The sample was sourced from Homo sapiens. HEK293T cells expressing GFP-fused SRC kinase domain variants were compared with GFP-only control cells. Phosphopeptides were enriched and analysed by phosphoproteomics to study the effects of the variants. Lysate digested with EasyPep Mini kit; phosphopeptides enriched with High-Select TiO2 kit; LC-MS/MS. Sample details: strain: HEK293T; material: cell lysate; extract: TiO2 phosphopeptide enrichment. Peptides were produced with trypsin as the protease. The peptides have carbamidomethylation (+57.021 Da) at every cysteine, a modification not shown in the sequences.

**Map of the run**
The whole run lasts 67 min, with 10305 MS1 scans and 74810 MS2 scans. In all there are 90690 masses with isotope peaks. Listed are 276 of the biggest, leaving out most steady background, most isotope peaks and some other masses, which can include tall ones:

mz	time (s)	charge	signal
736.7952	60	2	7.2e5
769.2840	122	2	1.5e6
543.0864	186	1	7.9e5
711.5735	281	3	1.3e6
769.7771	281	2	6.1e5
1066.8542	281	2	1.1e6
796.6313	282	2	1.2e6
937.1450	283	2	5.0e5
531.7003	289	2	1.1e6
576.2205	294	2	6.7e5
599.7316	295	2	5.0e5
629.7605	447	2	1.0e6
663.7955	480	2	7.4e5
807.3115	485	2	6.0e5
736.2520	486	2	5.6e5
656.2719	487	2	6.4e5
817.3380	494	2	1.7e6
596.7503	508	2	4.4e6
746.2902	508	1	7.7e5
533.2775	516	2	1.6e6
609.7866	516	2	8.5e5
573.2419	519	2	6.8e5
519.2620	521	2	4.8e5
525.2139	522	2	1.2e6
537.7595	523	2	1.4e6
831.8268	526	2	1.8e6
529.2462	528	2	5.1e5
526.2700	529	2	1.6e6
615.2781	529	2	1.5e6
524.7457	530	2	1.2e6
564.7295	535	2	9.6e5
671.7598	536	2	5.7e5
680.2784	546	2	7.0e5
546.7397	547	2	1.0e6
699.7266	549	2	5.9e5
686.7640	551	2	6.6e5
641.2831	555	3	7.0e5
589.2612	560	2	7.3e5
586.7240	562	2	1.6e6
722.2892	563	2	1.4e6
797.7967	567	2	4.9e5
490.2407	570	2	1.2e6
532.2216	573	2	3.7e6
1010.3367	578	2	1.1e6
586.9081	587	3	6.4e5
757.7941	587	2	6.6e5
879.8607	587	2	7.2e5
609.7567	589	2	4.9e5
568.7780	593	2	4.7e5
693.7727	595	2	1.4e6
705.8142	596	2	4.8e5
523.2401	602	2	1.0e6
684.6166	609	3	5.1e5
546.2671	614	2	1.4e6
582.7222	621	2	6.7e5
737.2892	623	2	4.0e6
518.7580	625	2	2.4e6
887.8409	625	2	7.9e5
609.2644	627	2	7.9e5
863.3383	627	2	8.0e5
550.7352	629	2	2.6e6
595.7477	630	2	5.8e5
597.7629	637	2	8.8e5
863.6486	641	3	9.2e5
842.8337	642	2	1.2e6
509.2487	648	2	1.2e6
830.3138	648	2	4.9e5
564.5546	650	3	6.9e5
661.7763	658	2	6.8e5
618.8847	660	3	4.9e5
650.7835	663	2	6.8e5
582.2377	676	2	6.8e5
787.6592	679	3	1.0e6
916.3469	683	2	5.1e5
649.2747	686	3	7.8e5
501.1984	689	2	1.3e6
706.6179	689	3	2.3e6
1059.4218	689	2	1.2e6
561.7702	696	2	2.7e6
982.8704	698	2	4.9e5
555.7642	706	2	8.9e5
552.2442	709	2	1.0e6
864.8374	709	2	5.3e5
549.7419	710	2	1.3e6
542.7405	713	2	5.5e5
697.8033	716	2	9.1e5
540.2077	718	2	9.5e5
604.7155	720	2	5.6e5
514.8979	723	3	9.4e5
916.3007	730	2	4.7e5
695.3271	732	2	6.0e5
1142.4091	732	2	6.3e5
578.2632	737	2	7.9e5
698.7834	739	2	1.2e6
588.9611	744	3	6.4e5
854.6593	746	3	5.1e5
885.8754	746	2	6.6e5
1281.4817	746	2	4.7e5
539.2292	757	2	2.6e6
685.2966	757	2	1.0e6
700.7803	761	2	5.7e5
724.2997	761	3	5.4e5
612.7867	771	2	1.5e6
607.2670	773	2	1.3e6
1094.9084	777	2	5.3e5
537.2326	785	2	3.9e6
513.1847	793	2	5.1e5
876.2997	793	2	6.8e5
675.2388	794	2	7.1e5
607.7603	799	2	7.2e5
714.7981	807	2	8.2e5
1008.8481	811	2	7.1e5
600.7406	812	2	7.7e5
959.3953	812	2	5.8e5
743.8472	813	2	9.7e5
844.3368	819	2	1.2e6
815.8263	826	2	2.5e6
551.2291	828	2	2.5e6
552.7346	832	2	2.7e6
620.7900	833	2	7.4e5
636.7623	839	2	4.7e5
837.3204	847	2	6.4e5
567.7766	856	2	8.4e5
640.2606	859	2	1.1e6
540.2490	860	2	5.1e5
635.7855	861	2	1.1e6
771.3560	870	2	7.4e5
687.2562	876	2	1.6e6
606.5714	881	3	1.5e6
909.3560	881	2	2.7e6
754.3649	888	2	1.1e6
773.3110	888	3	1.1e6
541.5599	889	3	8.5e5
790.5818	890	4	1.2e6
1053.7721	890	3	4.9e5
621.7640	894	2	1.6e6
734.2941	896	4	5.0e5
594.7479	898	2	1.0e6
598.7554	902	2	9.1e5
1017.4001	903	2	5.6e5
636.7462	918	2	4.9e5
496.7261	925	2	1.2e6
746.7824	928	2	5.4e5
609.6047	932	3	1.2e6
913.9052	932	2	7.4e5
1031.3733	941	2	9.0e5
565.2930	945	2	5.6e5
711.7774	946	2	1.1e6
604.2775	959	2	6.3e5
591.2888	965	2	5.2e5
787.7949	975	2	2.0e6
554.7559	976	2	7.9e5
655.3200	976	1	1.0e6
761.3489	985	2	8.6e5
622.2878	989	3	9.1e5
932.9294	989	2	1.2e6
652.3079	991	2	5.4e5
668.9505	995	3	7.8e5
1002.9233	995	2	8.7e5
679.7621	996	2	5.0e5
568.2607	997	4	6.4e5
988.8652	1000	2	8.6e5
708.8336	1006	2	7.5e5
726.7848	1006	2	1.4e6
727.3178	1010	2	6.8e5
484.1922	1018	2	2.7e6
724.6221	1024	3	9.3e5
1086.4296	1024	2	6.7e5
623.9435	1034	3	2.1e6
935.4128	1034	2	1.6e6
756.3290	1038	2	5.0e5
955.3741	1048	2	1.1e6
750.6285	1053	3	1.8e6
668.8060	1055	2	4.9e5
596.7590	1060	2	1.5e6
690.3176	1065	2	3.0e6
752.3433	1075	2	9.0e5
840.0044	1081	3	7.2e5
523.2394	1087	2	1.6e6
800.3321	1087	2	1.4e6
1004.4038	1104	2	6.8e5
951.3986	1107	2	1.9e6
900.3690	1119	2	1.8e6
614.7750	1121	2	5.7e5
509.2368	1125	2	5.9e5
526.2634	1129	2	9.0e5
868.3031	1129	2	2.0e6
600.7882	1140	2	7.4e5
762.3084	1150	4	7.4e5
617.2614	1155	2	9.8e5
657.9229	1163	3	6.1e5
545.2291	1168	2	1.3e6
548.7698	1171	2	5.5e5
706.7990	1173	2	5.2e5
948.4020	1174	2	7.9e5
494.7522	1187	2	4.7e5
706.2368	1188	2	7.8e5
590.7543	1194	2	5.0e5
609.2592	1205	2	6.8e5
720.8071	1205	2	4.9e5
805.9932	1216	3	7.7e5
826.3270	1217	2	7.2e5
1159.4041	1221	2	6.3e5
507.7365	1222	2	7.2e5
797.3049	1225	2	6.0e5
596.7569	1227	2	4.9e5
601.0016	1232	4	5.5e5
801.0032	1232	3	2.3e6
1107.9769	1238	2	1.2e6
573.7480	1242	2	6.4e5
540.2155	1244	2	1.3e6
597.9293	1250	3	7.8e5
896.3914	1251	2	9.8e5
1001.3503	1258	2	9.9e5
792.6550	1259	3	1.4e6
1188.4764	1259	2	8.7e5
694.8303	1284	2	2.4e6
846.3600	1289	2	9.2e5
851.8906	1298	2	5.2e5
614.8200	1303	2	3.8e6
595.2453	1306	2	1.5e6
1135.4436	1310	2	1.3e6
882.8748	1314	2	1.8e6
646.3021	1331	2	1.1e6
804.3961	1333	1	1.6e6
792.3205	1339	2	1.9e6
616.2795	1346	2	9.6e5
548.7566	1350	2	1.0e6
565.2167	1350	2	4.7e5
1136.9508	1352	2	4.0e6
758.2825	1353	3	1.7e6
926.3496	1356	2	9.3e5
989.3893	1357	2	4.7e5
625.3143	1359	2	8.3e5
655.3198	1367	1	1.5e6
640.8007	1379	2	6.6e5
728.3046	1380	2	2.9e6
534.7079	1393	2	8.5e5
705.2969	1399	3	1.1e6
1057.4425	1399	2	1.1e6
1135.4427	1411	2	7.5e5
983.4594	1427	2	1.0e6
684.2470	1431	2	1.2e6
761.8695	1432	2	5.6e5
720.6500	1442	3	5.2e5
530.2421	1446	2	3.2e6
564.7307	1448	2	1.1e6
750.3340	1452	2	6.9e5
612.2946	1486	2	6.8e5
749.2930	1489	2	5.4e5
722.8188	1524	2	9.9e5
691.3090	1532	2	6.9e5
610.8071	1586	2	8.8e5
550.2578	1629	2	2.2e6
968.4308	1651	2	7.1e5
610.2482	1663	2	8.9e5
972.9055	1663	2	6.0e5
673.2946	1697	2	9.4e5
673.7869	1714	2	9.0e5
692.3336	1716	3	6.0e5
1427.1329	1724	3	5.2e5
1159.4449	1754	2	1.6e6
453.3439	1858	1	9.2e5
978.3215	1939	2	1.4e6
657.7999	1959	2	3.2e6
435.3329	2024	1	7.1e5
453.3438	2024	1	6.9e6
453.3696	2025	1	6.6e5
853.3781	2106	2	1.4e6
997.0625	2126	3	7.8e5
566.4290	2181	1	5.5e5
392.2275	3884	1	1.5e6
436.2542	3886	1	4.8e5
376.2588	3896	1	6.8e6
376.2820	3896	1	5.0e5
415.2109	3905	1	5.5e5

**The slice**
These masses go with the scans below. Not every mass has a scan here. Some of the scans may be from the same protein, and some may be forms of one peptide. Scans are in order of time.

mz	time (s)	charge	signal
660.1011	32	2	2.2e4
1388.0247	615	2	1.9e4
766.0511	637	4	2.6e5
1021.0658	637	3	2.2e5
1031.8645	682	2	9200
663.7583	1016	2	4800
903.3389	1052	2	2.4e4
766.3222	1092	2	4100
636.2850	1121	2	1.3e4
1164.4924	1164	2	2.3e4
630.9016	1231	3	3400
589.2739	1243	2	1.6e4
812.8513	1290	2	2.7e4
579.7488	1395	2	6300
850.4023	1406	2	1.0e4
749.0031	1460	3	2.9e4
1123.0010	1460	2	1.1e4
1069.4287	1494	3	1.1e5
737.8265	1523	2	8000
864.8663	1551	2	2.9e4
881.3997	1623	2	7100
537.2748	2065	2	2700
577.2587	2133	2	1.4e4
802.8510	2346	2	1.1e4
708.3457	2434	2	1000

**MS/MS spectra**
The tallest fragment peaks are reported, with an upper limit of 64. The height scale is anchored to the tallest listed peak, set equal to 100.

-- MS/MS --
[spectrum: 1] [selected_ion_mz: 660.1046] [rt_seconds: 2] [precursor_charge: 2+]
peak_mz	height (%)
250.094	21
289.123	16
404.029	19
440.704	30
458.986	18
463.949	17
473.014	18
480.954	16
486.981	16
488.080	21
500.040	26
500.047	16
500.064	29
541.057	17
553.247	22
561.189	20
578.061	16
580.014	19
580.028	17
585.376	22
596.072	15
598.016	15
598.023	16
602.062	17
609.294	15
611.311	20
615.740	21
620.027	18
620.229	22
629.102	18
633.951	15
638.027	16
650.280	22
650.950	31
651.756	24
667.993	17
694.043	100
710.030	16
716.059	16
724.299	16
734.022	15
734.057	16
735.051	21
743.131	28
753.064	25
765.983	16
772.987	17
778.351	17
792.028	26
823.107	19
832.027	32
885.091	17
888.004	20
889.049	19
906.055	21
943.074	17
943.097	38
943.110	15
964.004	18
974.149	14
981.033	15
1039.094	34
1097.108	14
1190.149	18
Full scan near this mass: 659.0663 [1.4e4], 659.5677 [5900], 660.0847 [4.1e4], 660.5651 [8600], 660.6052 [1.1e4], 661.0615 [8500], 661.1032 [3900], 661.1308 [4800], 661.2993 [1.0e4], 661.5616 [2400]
Suggested sequence: unassigned

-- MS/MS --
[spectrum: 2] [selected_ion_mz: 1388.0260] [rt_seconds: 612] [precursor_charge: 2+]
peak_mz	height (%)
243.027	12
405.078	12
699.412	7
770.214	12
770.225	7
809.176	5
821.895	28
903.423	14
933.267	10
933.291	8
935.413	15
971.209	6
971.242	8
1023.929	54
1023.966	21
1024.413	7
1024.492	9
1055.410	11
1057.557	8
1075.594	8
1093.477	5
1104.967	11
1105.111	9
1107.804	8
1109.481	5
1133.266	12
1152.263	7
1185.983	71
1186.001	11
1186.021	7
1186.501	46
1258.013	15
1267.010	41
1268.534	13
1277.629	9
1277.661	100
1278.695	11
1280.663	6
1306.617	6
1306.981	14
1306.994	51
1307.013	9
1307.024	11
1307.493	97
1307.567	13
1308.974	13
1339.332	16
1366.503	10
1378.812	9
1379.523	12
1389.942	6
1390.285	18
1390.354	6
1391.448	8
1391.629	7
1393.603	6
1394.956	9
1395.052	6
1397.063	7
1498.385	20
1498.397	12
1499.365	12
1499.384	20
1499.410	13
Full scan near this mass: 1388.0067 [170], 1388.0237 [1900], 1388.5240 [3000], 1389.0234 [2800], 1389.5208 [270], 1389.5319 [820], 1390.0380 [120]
Suggested sequence: unassigned

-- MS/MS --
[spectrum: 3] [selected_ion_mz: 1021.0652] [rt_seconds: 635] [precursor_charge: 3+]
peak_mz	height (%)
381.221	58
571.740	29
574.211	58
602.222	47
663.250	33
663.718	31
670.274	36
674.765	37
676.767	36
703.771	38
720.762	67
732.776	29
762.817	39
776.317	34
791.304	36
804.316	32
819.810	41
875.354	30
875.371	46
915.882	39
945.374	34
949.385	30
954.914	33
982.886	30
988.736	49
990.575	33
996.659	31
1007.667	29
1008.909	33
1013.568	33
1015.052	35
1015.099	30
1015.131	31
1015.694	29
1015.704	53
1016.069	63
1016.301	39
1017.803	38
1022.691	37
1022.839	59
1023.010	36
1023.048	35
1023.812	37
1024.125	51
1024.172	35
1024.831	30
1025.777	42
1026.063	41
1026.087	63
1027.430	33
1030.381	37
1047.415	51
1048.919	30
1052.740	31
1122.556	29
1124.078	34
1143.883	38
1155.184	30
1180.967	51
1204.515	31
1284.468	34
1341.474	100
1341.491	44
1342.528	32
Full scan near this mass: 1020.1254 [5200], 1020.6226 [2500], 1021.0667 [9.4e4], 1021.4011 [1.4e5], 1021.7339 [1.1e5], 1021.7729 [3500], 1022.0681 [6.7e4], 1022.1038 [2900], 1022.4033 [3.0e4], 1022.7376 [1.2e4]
Suggested sequence: TDNAGDQHGGGGGGGGGAGAAGGGGGGENY(+79.97)DDPHK (good, 90%)
From: Heterogeneous nuclear ribonucleoprotein L (HNRNPL, P14866)
Peak assignments: 381.221 = y3, 574.211 = b6, 663.250 = y12²⁺, 676.767 = b17²⁺, 703.771 = b18-NH3²⁺, 776.317 = b20²⁺, 791.304 = y16²⁺, 819.810 = y17²⁺, 945.374 = b26-H2O²⁺, 982.886 = b27²⁺, 1015.052 = precursor-H2O³⁺, 1047.415 = b28²⁺

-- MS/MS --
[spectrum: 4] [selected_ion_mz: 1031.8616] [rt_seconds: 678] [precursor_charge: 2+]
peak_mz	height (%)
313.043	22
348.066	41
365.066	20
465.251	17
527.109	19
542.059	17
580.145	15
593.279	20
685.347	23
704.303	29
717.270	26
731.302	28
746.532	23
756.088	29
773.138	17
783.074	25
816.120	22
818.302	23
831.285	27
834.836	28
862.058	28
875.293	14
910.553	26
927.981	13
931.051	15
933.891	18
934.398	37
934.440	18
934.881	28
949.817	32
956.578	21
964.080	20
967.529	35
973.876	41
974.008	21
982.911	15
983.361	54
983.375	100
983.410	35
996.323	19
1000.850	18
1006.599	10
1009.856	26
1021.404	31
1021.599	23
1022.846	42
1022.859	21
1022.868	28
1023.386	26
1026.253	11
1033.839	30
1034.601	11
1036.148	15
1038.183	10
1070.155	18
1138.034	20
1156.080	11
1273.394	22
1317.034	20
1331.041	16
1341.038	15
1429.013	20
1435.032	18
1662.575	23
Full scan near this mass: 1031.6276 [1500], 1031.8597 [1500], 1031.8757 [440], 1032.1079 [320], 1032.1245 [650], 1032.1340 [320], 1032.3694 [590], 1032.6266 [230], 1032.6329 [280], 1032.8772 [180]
Suggested sequence: VTSDYHSGSSS(+79.97)S(+79.97)DEETSK (speculative, 15%) or VTSDYHSGSS(+79.97)S(+79.97)SDEETSK (speculative, 15%) or VTSDY(+79.97)HS(+79.97)GSSSSDEETSK (speculative, 15%) or VTSDYHSGSS(+79.97)SS(+79.97)DEETSK (speculative, 10%)
The fragments leave the site open.
From: Protein BTG3 (BTG3, Q14201), if the peptide is right
Peak assignments (first sequence): 593.279 = y5, 875.293 = y7, 934.398 = b9, 949.817 = b17-H2O²⁺, 1021.404 = b10, 1022.859 = precursor-H2O²⁺, 1273.394 = y11

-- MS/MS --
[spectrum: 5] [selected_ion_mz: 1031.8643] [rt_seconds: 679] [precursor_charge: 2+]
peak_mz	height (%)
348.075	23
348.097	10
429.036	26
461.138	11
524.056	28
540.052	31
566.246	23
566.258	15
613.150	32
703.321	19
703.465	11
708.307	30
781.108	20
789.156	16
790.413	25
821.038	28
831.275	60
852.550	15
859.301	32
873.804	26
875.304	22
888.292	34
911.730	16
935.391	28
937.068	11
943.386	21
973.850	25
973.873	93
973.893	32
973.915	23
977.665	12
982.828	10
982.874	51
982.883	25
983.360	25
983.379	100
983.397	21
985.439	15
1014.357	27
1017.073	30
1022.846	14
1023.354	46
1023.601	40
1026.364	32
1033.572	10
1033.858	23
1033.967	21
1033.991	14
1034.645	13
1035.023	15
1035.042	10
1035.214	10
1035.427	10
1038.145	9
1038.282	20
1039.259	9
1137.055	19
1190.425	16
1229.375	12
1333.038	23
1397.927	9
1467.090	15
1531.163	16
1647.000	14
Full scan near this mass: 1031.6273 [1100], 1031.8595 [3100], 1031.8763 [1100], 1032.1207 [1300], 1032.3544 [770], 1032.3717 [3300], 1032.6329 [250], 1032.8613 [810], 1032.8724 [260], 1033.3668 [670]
Suggested sequence: VTSDYHS(+79.97)GSSSS(+79.97)DEETSK (tentative, 45%) or VTSDYHS(+79.97)GSSS(+79.97)SDEETSK (speculative, 10%) or VTSDYHS(+79.97)GSS(+79.97)SSDEETSK (speculative, 10%) or VTSDYHS(+79.97)GSSSSDEETS(+79.97)K (speculative, 5%)
The fragments leave the site open.
From: Protein BTG3 (BTG3, Q14201), if the peptide is right
Peak assignments (first sequence): 566.246 = b5, 708.307 = y6, 875.304 = y7, 888.292 = y15²⁺, 982.874 = precursor-H3PO4²⁺, 983.379 = precursor-H3PO4²⁺+i, 1014.357 = b9, 1023.354 = precursor-NH3²⁺

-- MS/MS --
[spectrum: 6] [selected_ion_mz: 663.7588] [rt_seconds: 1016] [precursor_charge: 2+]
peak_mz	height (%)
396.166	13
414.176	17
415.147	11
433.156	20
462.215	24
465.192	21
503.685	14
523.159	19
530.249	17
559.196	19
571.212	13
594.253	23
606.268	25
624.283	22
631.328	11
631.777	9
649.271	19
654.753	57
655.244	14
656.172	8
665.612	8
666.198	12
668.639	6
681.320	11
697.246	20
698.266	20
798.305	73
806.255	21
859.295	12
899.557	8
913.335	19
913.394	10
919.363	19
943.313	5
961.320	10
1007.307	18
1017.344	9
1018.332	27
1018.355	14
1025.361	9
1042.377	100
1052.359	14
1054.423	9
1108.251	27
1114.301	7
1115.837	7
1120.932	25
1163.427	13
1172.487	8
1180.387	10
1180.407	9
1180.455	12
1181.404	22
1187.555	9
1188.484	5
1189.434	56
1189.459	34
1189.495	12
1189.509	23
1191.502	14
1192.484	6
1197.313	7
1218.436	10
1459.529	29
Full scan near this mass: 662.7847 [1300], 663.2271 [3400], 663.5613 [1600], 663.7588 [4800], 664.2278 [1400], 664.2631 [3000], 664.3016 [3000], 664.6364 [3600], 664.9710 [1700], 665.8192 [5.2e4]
Suggested sequence: HFEDTSY(+79.97)GYK (fair, 80%) or HFEDTSYGY(+79.97)K (speculative, 20%)
The fragments leave the site open.
From: Sestrin-1 (SESN1, Q9Y6P5)
Peak assignments (first sequence): 396.166 = b3-H2O, 414.176 = b3, 433.156 = internal-EDTS, 654.753 = precursor-H2O²⁺, 655.244 = precursor-NH3²⁺, 697.246 = y5, 798.305 = y6, 913.335 = y7, 1017.344 = b8, 1025.361 = y8-NH3, 1042.377 = y8, 1180.407 = b9, 1189.434 = y9

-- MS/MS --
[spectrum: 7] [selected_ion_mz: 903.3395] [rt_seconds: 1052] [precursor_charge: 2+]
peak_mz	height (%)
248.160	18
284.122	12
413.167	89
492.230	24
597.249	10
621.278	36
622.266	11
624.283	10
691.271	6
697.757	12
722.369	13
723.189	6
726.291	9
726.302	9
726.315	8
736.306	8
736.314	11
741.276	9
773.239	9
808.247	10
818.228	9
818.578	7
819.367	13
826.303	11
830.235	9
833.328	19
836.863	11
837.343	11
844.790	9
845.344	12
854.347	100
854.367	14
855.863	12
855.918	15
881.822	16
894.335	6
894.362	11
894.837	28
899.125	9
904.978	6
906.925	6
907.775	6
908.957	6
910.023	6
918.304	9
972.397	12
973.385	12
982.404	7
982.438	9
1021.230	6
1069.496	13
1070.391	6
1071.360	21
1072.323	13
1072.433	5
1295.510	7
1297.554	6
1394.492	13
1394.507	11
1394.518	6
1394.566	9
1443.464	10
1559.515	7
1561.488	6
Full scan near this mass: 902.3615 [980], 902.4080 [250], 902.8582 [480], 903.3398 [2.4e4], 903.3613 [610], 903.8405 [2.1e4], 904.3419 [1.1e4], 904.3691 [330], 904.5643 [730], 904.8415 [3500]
Suggested sequence: PGEEPSEYT(+79.97)DEEDTK (tentative, 50%) or PGEEPS(+79.97)EYTDEEDTK (tentative, 40%) or PGEEPSEY(+79.97)TDEEDTK (speculative, 10%)
The fragments leave the site open.
From: Membrane-associated progesterone receptor component 2 (PGRMC2, O15173)
Peak assignments (first sequence): 248.160 = y2, 284.122 = b3, 413.167 = b4, 492.230 = y4, 597.249 = b6, 621.278 = y5, 726.291 = b7, 736.306 = y6, 773.239 = internal-PSEYT(+79.97)D, 826.303 = y13²⁺, 854.347 = precursor-H3PO4²⁺, 894.335 = precursor-H2O²⁺, 894.837 = precursor-NH3²⁺, 972.397 = b9-H3PO4, 982.404 = y8-H3PO4, 1070.391 = b9, 1295.510 = y11-H3PO4, 1443.464 = b12

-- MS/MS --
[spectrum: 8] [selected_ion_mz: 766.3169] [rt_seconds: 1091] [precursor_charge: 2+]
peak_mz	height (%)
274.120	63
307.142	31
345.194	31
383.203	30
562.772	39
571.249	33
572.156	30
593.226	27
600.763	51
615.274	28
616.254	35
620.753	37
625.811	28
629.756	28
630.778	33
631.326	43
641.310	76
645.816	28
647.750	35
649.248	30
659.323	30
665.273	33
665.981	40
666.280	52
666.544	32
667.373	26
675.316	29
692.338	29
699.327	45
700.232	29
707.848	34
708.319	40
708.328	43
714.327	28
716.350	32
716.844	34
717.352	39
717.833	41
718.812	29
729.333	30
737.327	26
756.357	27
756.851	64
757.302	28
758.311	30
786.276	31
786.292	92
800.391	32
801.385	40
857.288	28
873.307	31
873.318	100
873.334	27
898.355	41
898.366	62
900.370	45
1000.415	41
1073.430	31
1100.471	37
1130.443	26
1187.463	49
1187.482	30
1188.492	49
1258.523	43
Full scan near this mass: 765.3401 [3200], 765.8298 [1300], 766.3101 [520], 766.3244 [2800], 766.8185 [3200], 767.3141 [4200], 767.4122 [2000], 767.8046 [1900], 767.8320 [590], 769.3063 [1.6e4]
Suggested sequence: MAAAGGTVSGPS(+79.97)SACK (tentative, 55%) or MAAAGGTVSGPSS(+79.97)ACK (speculative, 35%) or MAAAGGTVS(+79.97)GPSSACK (speculative, 10%)
The fragments leave the site open.
From: E3 ubiquitin-protein ligase HECTD1 (HECTD1, Q9ULT8)
Peak assignments (first sequence): 274.120 = b3, 307.142 = y2, 620.753 = y13-H2O²⁺, 629.756 = y13²⁺, 631.326 = a8, 641.310 = b8-H2O, 659.323 = b8, 665.273 = y14²⁺, 757.302 = precursor-H2O²⁺, 786.292 = y7, 873.318 = y8, 1073.430 = y10, 1130.443 = y11, 1187.482 = y12, 1258.523 = y13

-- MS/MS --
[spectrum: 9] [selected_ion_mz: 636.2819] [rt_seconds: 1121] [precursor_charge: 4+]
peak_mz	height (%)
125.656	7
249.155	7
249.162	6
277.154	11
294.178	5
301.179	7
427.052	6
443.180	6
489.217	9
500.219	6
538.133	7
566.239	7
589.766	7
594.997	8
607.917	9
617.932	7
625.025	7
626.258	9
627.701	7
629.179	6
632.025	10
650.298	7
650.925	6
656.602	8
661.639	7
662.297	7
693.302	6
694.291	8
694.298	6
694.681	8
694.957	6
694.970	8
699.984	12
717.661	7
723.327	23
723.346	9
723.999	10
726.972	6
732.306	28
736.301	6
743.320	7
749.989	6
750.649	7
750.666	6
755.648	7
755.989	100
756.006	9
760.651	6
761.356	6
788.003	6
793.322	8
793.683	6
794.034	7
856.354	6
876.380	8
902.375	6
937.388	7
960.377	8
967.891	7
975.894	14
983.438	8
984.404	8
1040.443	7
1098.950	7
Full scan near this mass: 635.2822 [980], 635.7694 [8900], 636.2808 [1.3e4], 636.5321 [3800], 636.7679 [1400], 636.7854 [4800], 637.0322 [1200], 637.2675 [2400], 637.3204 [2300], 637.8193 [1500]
Suggested sequence: YLANIEQQHGNSGRNS(+79.97)ESESNK (speculative, 35%) or YLANIEQQHGNS(+79.97)GRNSESESNK (speculative, 20%) or Y(+79.97)LANIEQQHGNSGRNSESESNK (speculative, 15%) or YLANIEQQHGNSGRNSESES(+79.97)NK (speculative, 10%)
The fragments leave the site open.
From: Nuclear pore complex protein Nup50 (NUP50, Q9UKX7)
Peak assignments (first sequence): 249.162 = a2, 277.154 = b2, 632.025 = precursor-NH3⁴⁺, 656.602 = y17³⁺, 693.302 = y6, 694.291 = y18³⁺, 732.306 = b19³⁺, 755.989 = y20³⁺, 793.683 = y21³⁺, 876.380 = y8-H3PO4, 975.894 = y17-NH3²⁺, 984.404 = y17²⁺

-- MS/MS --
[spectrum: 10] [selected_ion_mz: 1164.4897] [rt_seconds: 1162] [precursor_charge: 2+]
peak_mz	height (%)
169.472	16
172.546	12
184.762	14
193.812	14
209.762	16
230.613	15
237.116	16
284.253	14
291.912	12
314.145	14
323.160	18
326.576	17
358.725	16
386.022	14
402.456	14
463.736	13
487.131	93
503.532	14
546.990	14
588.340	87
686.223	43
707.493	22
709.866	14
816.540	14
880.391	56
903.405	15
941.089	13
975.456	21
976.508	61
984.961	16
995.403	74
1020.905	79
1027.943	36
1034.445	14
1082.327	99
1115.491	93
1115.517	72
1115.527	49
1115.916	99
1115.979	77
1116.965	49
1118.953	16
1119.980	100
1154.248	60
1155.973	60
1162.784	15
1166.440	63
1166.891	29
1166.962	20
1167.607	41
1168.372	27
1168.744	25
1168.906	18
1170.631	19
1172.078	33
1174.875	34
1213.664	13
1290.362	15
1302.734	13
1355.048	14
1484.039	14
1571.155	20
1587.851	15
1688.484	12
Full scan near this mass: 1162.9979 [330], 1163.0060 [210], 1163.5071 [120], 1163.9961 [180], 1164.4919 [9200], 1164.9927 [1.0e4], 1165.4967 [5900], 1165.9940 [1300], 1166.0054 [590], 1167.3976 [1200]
Suggested sequence: VS(+79.97)TLAGPSSDDENEEESKPEK (speculative, 20%) or VST(+79.97)LAGPSSDDENEEESKPEK (speculative, 15%) or VSTLAGPSS(+79.97)DDENEEESKPEK (speculative, 10%) or VSTLAGPS(+79.97)SDDENEEESKPEK (speculative, 10%)
The fragments leave the site open.
From: E3 ubiquitin-protein ligase HECTD1 (HECTD1, Q9ULT8), if the peptide is right
Peak assignments (first sequence): 588.340 = y5, 880.391 = b9, 975.456 = y8, 995.403 = b10, 1115.491 = precursor-H3PO4²⁺, 1155.973 = precursor-NH3²⁺

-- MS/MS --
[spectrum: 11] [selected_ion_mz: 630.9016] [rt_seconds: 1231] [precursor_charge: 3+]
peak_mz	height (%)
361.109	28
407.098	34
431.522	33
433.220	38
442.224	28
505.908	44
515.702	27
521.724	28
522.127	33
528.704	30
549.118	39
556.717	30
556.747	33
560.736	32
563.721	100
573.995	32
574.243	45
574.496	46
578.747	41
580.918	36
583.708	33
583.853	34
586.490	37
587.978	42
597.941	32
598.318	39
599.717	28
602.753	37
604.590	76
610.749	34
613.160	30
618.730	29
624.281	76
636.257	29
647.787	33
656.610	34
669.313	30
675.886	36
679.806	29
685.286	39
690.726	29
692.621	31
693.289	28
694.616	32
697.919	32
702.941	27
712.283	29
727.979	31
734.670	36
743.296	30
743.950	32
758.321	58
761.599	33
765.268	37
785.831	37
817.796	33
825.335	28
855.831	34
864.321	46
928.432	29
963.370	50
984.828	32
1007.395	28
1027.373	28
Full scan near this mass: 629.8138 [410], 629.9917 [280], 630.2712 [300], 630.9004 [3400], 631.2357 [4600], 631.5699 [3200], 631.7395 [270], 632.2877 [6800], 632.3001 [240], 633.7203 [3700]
Suggested sequence: YY(+79.97)DSRPGGY(+79.97)GYGYGR (tentative, 50%) or YY(+79.97)DSRPGGYGY(+79.97)GYGR (speculative, 20%) or YY(+79.97)DSRPGGYGYGY(+79.97)GR (speculative, 15%)
The fragments leave the site open.
From: RNA-binding protein 3 (RBM3, P98179)
Peak assignments (first sequence): 407.098 = b2, 522.127 = b3, 563.721 = y10²⁺, 685.286 = y12²⁺, 765.268 = b5, 864.321 = y14²⁺

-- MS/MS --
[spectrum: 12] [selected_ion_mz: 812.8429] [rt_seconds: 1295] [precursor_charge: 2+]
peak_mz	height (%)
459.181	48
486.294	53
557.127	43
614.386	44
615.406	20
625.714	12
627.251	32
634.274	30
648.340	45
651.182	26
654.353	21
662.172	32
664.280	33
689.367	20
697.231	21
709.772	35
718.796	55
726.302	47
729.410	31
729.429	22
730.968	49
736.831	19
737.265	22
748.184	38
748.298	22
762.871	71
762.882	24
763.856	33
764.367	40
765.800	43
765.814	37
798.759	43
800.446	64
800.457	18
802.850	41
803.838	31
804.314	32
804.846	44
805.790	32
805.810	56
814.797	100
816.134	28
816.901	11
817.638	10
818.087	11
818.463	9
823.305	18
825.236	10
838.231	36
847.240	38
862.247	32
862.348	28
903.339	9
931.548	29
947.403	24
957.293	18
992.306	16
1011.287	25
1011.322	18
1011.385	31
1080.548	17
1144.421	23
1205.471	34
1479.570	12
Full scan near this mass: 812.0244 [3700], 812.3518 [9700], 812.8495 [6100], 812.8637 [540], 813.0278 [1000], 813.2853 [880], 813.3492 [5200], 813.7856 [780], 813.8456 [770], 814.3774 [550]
Suggested sequence: S(+79.97)SYEDYADKPLEK (speculative, 25%) or SS(+79.97)YEDYADKPLEK (speculative, 20%) or SSY(+79.97)EDYADKPLEK (speculative, 15%)
The fragments leave the site open.
From: Bromodomain-containing protein 9 (BRD9, Q9H8M2), if the peptide is right
Peak assignments (first sequence): 486.294 = y4, 614.386 = y5, 662.172 = b5, 729.410 = y6, 763.856 = precursor-H3PO4²⁺, 800.446 = y7, 803.838 = precursor-H2O²⁺, 804.314 = precursor-NH3²⁺, 825.236 = b6, 1011.287 = b8

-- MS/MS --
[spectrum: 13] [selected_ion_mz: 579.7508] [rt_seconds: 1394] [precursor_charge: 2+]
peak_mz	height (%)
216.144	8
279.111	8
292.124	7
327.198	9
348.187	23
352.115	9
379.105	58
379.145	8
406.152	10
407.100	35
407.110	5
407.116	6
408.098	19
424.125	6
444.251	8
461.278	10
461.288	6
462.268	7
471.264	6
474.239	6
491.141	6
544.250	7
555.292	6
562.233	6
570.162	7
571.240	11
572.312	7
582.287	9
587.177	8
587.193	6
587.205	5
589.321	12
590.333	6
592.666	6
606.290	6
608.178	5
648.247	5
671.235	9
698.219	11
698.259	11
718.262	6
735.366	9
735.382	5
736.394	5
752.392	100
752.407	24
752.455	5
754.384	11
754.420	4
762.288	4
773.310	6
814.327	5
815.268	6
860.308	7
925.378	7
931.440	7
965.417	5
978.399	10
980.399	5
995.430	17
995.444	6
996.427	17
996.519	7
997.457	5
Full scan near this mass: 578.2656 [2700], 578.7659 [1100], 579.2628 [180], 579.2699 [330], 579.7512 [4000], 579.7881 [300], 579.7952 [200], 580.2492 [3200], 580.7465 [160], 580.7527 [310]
Suggested sequence: YY(+79.97)YQLNSK (good, 90%) or Y(+79.97)YYQLNSK (speculative, 5%)
The fragments leave the site open.
From: E3 SUMO-protein ligase CBX4 (CBX4, O00257)
Peak assignments (first sequence): 348.187 = y3, 379.105 = a2, 407.100 = b2, 444.251 = y4-NH3, 461.278 = y4, 570.162 = b3, 571.240 = precursor-NH3²⁺, 589.321 = y5, 698.219 = b4, 735.366 = y6-NH3, 752.392 = y6, 978.399 = y7-NH3, 995.430 = y7, 996.427 = y7+i

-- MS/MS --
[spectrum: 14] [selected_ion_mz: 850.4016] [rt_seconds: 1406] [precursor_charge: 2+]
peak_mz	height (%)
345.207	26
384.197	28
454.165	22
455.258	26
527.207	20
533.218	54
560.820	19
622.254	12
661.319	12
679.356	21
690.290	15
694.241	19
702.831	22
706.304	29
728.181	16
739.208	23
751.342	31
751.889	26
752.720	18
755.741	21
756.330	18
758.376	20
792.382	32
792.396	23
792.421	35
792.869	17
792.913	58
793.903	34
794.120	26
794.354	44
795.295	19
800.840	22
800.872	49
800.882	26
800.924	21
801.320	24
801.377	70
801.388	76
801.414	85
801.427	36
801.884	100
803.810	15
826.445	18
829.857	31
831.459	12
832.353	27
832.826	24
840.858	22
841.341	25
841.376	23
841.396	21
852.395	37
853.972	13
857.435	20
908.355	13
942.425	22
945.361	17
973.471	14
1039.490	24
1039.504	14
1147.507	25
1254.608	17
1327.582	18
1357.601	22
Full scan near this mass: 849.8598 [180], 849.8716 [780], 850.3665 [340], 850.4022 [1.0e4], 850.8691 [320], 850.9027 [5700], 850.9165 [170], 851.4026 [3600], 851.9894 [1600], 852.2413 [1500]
Suggested sequence: DTTQSKPVSS(+79.97)PFPTK (fair, 80%) or DTTQSKPVS(+79.97)SPFPTK (speculative, 10%)
The fragments leave the site open.
From: Nuclear pore complex protein Nup50 (NUP50, Q9UKX7)
Peak assignments (first sequence): 345.207 = y3, 533.218 = b5, 661.319 = b6, 756.330 = y6, 758.376 = b7, 801.414 = precursor-H3PO4²⁺, 841.396 = precursor-H2O²⁺, 857.435 = b8, 942.425 = y8, 1039.490 = y9, 1254.608 = y11

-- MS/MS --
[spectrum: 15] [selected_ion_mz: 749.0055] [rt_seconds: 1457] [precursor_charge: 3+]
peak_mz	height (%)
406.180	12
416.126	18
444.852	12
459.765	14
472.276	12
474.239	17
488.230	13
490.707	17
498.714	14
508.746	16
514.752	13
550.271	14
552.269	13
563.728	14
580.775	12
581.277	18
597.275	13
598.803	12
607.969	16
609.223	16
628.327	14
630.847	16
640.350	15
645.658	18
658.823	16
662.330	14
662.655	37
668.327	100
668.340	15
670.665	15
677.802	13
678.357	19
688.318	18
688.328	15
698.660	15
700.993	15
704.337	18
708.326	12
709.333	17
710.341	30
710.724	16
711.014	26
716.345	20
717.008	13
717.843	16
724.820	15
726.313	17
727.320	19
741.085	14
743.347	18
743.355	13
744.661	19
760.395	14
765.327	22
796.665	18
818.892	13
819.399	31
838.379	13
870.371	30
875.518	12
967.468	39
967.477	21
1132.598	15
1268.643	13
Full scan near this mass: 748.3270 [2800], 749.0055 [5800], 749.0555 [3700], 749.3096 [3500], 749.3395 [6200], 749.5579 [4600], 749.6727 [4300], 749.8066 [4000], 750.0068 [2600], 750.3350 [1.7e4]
Suggested sequence: GSS(+79.97)PSIRPIQGSQGSSS(+79.97)PVEK (tentative, 50%) or GSS(+79.97)PSIRPIQGSQGSS(+79.97)SPVEK (speculative, 20%) or GS(+79.97)SPSIRPIQGSQGSSS(+79.97)PVEK (speculative, 10%)
The fragments leave the site open.
From: Ubiquitin carboxyl-terminal hydrolase BAP1 (BAP1, Q92560), if the peptide is right
Peak assignments (first sequence): 472.276 = y4, 488.230 = b9²⁺, 490.707 = y9-H2O²⁺, 552.269 = b10²⁺, 580.775 = b11²⁺, 581.277 = b11²⁺+i, 609.223 = b6, 628.327 = y6-H3PO4, 688.318 = b13²⁺, 708.326 = b14-NH3²⁺, 716.345 = precursor-H3PO4³⁺, 726.313 = y6, 765.327 = b7, 818.892 = y15²⁺, 838.379 = b17-H3PO4²⁺, 870.371 = y8, 967.477 = y18²⁺

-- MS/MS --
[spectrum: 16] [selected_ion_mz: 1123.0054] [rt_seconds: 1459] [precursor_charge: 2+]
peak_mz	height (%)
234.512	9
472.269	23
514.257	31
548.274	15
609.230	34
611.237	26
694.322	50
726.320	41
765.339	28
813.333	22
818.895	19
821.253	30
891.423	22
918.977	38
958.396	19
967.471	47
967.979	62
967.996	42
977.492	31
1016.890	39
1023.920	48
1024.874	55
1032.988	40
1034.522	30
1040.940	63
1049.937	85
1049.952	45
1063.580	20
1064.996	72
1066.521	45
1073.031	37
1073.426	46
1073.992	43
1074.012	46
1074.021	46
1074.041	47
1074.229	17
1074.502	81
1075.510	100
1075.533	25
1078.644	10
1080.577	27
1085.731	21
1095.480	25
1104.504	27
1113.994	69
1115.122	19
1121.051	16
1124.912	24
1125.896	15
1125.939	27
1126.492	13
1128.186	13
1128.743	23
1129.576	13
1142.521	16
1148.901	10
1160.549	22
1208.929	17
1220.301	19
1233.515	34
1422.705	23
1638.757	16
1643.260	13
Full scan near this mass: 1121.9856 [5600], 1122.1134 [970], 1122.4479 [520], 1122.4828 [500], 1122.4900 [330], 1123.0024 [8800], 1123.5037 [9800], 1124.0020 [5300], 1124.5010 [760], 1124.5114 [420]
Suggested sequence: GSS(+79.97)PSIRPIQGSQGSSS(+79.97)PVEK (speculative, 35%) or GSS(+79.97)PSIRPIQGSQGS(+79.97)SSPVEK (speculative, 15%) or GSS(+79.97)PSIRPIQGSQGSS(+79.97)SPVEK (speculative, 10%) or GSS(+79.97)PSIRPIQGS(+79.97)QGSSSPVEK (speculative, 10%)
The fragments leave the site open.
From: Ubiquitin carboxyl-terminal hydrolase BAP1 (BAP1, Q92560), if the peptide is right
Peak assignments (first sequence): 472.269 = y4, 609.230 = b6, 726.320 = y6, 765.339 = b7, 813.333 = y7, 818.895 = y15²⁺, 967.471 = y18²⁺, 967.979 = y18²⁺+i, 1040.940 = b20-H2O²⁺, 1049.952 = b20²⁺, 1074.012 = precursor-H3PO4²⁺, 1113.994 = precursor-H2O²⁺, 1142.521 = b11-H2O, 1160.549 = b11

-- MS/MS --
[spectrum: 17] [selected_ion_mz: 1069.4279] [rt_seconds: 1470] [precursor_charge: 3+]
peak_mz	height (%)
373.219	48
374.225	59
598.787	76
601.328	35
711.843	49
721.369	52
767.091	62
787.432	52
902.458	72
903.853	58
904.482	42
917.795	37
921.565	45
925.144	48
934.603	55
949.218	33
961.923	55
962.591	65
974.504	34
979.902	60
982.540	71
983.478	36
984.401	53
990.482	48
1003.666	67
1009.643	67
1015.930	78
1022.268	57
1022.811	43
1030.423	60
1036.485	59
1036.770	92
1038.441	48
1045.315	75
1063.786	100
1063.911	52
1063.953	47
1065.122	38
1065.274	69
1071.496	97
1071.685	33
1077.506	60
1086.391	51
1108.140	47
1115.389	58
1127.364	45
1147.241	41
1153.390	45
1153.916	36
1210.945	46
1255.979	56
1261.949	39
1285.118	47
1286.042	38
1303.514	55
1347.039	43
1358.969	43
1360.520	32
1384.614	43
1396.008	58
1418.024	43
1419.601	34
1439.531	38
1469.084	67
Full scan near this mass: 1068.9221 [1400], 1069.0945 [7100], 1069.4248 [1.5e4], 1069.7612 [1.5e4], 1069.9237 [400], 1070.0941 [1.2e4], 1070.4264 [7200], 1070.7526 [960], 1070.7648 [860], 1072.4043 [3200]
Suggested sequence: no reliable match

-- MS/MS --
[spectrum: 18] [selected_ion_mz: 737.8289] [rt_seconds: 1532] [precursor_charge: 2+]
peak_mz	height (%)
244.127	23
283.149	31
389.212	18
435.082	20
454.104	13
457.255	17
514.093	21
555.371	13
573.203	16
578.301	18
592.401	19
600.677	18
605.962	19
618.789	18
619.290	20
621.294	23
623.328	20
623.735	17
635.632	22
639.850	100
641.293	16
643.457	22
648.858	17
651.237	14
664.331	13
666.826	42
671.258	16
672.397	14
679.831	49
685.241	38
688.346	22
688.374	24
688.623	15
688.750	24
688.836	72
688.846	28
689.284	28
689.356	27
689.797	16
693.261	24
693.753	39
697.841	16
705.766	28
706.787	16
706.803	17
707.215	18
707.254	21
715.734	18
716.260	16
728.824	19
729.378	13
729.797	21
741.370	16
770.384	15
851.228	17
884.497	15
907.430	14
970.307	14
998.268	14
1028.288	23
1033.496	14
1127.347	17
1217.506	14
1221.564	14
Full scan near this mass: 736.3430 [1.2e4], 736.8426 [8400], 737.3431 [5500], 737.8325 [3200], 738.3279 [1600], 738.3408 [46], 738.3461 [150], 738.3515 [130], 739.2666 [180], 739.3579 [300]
Suggested sequence: RTS(+79.97)S(+79.97)EQAVALPR (speculative, 35%) or RT(+79.97)S(+79.97)SEQAVALPR (speculative, 15%) or RT(+79.97)SS(+79.97)EQAVALPR (speculative, 10%)
The fragments leave the site open.
From: Nuclear factor of activated T-cells, cytoplasmic 4 (NFATC4, Q14934), if the peptide is right
Peak assignments (first sequence): 555.371 = y5, 688.836 = precursor-H3PO4²⁺, 728.824 = precursor-H2O²⁺, 1217.506 = y10

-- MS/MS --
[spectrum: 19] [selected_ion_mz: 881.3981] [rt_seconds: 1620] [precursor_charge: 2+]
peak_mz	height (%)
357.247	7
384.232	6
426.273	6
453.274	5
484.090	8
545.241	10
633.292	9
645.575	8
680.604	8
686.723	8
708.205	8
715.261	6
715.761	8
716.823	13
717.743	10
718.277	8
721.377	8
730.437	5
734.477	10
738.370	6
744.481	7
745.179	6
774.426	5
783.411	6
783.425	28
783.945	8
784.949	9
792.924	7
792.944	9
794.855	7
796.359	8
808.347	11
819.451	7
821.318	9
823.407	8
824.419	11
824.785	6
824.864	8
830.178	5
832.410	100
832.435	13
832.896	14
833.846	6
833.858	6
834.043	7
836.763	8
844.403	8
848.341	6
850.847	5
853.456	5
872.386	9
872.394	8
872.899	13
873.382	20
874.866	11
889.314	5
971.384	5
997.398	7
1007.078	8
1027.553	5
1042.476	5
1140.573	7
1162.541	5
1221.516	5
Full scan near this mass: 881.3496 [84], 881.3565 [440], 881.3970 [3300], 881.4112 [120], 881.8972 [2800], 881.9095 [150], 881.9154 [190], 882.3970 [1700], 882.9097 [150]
Suggested sequence: RLNS(+79.97)S(+79.97)PRAPVS(+79.97)PLK (tentative, 50%)
From: Ribosomal protein S6 kinase beta-2 (RPS6KB2, Q9UBS0), if the peptide is right
Peak assignments: 357.247 = y3, 384.232 = b3, 426.273 = y4-H3PO4, 808.347 = b13²⁺, 832.410 = precursor-H3PO4²⁺, 872.394 = precursor-H2O²⁺, 872.899 = precursor-NH3²⁺, 971.384 = b7, 1027.553 = y9-NH3, 1140.573 = b10-H3PO4, 1221.516 = b10-NH3

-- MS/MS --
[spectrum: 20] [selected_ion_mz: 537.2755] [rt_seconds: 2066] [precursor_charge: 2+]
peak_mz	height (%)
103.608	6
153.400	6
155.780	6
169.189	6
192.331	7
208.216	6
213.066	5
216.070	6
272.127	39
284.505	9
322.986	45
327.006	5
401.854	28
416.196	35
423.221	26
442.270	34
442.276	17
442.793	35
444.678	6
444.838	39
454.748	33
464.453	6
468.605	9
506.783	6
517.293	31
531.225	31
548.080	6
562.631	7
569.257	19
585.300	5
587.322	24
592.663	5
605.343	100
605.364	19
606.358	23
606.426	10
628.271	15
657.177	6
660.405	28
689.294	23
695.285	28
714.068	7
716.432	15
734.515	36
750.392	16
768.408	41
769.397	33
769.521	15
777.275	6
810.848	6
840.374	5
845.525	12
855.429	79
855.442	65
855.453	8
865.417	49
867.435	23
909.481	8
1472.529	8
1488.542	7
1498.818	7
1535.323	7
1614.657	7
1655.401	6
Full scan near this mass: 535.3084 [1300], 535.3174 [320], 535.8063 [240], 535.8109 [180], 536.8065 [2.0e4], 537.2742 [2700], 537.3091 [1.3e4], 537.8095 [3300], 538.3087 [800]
Suggested sequence: AFSYYGPLR (firm, 99%)
From: Serine/arginine-rich splicing factor 7 (SRSF7, Q16629)
Peak assignments: 442.276 = y4, 605.343 = y5, 689.294 = b6, 768.408 = y6, 855.442 = y7

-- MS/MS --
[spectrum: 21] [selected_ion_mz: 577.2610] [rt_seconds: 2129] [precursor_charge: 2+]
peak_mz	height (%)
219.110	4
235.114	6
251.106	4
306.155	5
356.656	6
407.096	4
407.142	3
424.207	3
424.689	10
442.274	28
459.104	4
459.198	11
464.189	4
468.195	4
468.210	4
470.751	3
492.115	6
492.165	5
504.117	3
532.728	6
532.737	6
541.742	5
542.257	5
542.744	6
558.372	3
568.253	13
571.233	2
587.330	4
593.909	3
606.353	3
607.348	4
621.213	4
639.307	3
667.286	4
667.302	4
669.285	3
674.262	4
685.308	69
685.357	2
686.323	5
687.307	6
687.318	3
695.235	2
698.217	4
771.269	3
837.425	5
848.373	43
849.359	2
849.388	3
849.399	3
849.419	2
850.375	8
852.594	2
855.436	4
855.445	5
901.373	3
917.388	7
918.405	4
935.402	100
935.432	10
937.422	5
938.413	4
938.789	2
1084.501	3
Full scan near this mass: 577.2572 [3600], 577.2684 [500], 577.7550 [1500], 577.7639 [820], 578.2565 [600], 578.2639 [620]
Compared with scan 20, the neutral mass is about 79.97 Da heavier. Shared peaks include that scan's y4. Moved by the same mass: scan 20's y5 to 685.308, y6 to 848.373, y7 to 935.402.
Suggested sequence: AFSYY(+79.97)GPLR (firm, 98%)
From: Serine/arginine-rich splicing factor 7 (SRSF7, Q16629)
Peak assignments: 219.110 = b2, 424.689 = y6²⁺, 442.274 = y4, 459.198 = y7-H2O²⁺, 468.210 = y7²⁺, 532.737 = y8-H2O²⁺, 541.742 = y8²⁺, 568.253 = precursor-H2O²⁺, 685.308 = y5, 848.373 = y6, 917.388 = y7-H2O, 935.402 = y7

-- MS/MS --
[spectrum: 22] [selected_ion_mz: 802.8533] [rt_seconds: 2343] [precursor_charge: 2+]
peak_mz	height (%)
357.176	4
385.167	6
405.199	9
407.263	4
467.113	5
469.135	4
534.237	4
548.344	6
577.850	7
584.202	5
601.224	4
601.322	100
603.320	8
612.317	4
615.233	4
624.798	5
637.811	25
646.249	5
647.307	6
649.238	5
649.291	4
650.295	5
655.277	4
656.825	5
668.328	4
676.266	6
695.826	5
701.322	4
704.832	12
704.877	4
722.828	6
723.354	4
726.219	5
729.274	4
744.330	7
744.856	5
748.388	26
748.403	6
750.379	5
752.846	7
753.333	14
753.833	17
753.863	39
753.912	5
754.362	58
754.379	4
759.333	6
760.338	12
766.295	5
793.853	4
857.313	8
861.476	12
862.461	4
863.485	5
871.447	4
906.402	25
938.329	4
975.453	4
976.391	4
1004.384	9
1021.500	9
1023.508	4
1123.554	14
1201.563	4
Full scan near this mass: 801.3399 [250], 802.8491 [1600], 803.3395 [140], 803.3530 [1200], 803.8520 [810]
Suggested sequence: VDS(+79.97)TTCLFPVEEK (tentative, 50%) or VDST(+79.97)TCLFPVEEK (tentative, 40%) or VDSTT(+79.97)CLFPVEEK (speculative, 10%)
The fragments leave the site open.
From: Glutamine--fructose-6-phosphate aminotransferase [isomerizing] 1 (GFPT1, Q06210)
Peak assignments (first sequence): 405.199 = y3, 584.202 = b5, 601.322 = y5, 646.249 = b6-H3PO4, 726.219 = b6-H2O, 748.388 = y6, 753.863 = precursor-H3PO4²⁺, 754.362 = precursor-H3PO4²⁺+i, 759.333 = b7-H3PO4, 793.853 = precursor-H2O²⁺, 857.313 = b7, 861.476 = y7, 906.402 = b8-H3PO4, 976.391 = a8, 1004.384 = b8, 1021.500 = y8

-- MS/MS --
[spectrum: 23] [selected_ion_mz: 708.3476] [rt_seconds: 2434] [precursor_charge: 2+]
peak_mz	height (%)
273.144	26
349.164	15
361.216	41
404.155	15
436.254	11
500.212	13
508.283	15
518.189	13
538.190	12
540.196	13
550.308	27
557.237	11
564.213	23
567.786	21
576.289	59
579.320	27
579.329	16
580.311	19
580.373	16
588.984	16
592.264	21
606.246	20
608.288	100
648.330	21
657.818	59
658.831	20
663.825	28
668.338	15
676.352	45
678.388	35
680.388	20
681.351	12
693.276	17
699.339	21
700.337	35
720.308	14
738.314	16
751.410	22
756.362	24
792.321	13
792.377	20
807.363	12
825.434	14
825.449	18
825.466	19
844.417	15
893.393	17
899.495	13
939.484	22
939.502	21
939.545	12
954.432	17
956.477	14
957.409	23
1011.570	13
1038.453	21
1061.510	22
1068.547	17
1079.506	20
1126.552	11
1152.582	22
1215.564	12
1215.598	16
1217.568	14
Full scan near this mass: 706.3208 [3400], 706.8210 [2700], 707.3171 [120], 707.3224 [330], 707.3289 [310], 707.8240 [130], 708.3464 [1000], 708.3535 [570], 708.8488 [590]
Suggested sequence: TVM(+15.99)ENFVAFVDK (firm, 99%)
From: Albumin (ALB, P02769, Bos taurus), a common contaminant
Peak assignments: 508.283 = y4, 576.289 = y10-CH4SO²⁺, 579.320 = y5, 608.288 = y10²⁺, 657.818 = y11²⁺, 676.352 = precursor-CH4SO²⁺, 678.388 = y6, 699.339 = precursor-H2O²⁺, 720.308 = b6-H2O, 738.314 = b6, 825.449 = y7, 939.502 = y8, 1038.453 = b9-NH3, 1068.547 = y9, 1215.564 = y10

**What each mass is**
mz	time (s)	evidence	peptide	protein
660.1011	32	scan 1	unassigned	-
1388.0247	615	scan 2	unassigned	-
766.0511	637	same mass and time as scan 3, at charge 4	TDNAGDQHGGGGGGGGGAGAAGGGGGGENY(+79.97)DDPHK	HNRNPL
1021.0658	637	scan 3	TDNAGDQHGGGGGGGGGAGAAGGGGGGENY(+79.97)DDPHK	HNRNPL
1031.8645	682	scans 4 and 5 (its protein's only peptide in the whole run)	VTSDYHS(+79.97)GSSSS(+79.97)DEETSK (only a guess)	BTG3, if the peptide is right (rests on one peptide)
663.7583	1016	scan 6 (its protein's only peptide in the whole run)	HFEDTSY(+79.97)GYK (site uncertain)	SESN1 (rests on one peptide)
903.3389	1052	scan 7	PGEEPSEYT(+79.97)DEEDTK (site uncertain)	PGRMC2
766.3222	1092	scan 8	MAAAGGTVSGPS(+79.97)SACK (site uncertain)	HECTD1
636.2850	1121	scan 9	YLANIEQQHGNSGRNS(+79.97)ESESNK (site uncertain)	NUP50
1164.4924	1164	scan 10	VS(+79.97)TLAGPSSDDENEEESKPEK (only a guess)	HECTD1, if the peptide is right
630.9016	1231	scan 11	YY(+79.97)DSRPGGY(+79.97)GYGYGR (site uncertain)	RBM3
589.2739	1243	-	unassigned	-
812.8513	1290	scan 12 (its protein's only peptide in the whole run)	S(+79.97)SYEDYADKPLEK (only a guess)	BRD9, if the peptide is right (rests on one peptide)
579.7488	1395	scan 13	YY(+79.97)YQLNSK (site uncertain)	CBX4
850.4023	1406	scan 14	DTTQSKPVSS(+79.97)PFPTK (site uncertain)	NUP50
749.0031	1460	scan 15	GSS(+79.97)PSIRPIQGSQGSSS(+79.97)PVEK (uncertain)	BAP1, if the peptide is right
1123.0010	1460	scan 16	GSS(+79.97)PSIRPIQGSQGSSS(+79.97)PVEK (only a guess)	BAP1, if the peptide is right
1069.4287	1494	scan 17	unassigned	-
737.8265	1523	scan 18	RTS(+79.97)S(+79.97)EQAVALPR (only a guess)	NFATC4, if the peptide is right
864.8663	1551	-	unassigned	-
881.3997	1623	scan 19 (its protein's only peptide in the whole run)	RLNS(+79.97)S(+79.97)PRAPVS(+79.97)PLK (uncertain)	RPS6KB2, if the peptide is right (rests on one peptide)
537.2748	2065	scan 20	AFSYYGPLR	SRSF7
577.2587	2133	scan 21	AFSYY(+79.97)GPLR	SRSF7
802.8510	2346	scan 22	VDS(+79.97)TTCLFPVEEK (site uncertain)	GFPT1
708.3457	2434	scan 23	TVM(+15.99)ENFVAFVDK	ALB of Bos taurus, a contaminant

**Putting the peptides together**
- Scans 9 and 14: 2 peptides of Nuclear pore complex protein Nup50 (NUP50, Q9UKX7). These scans cover residues 193-214 and 306-320 of its 468 residues.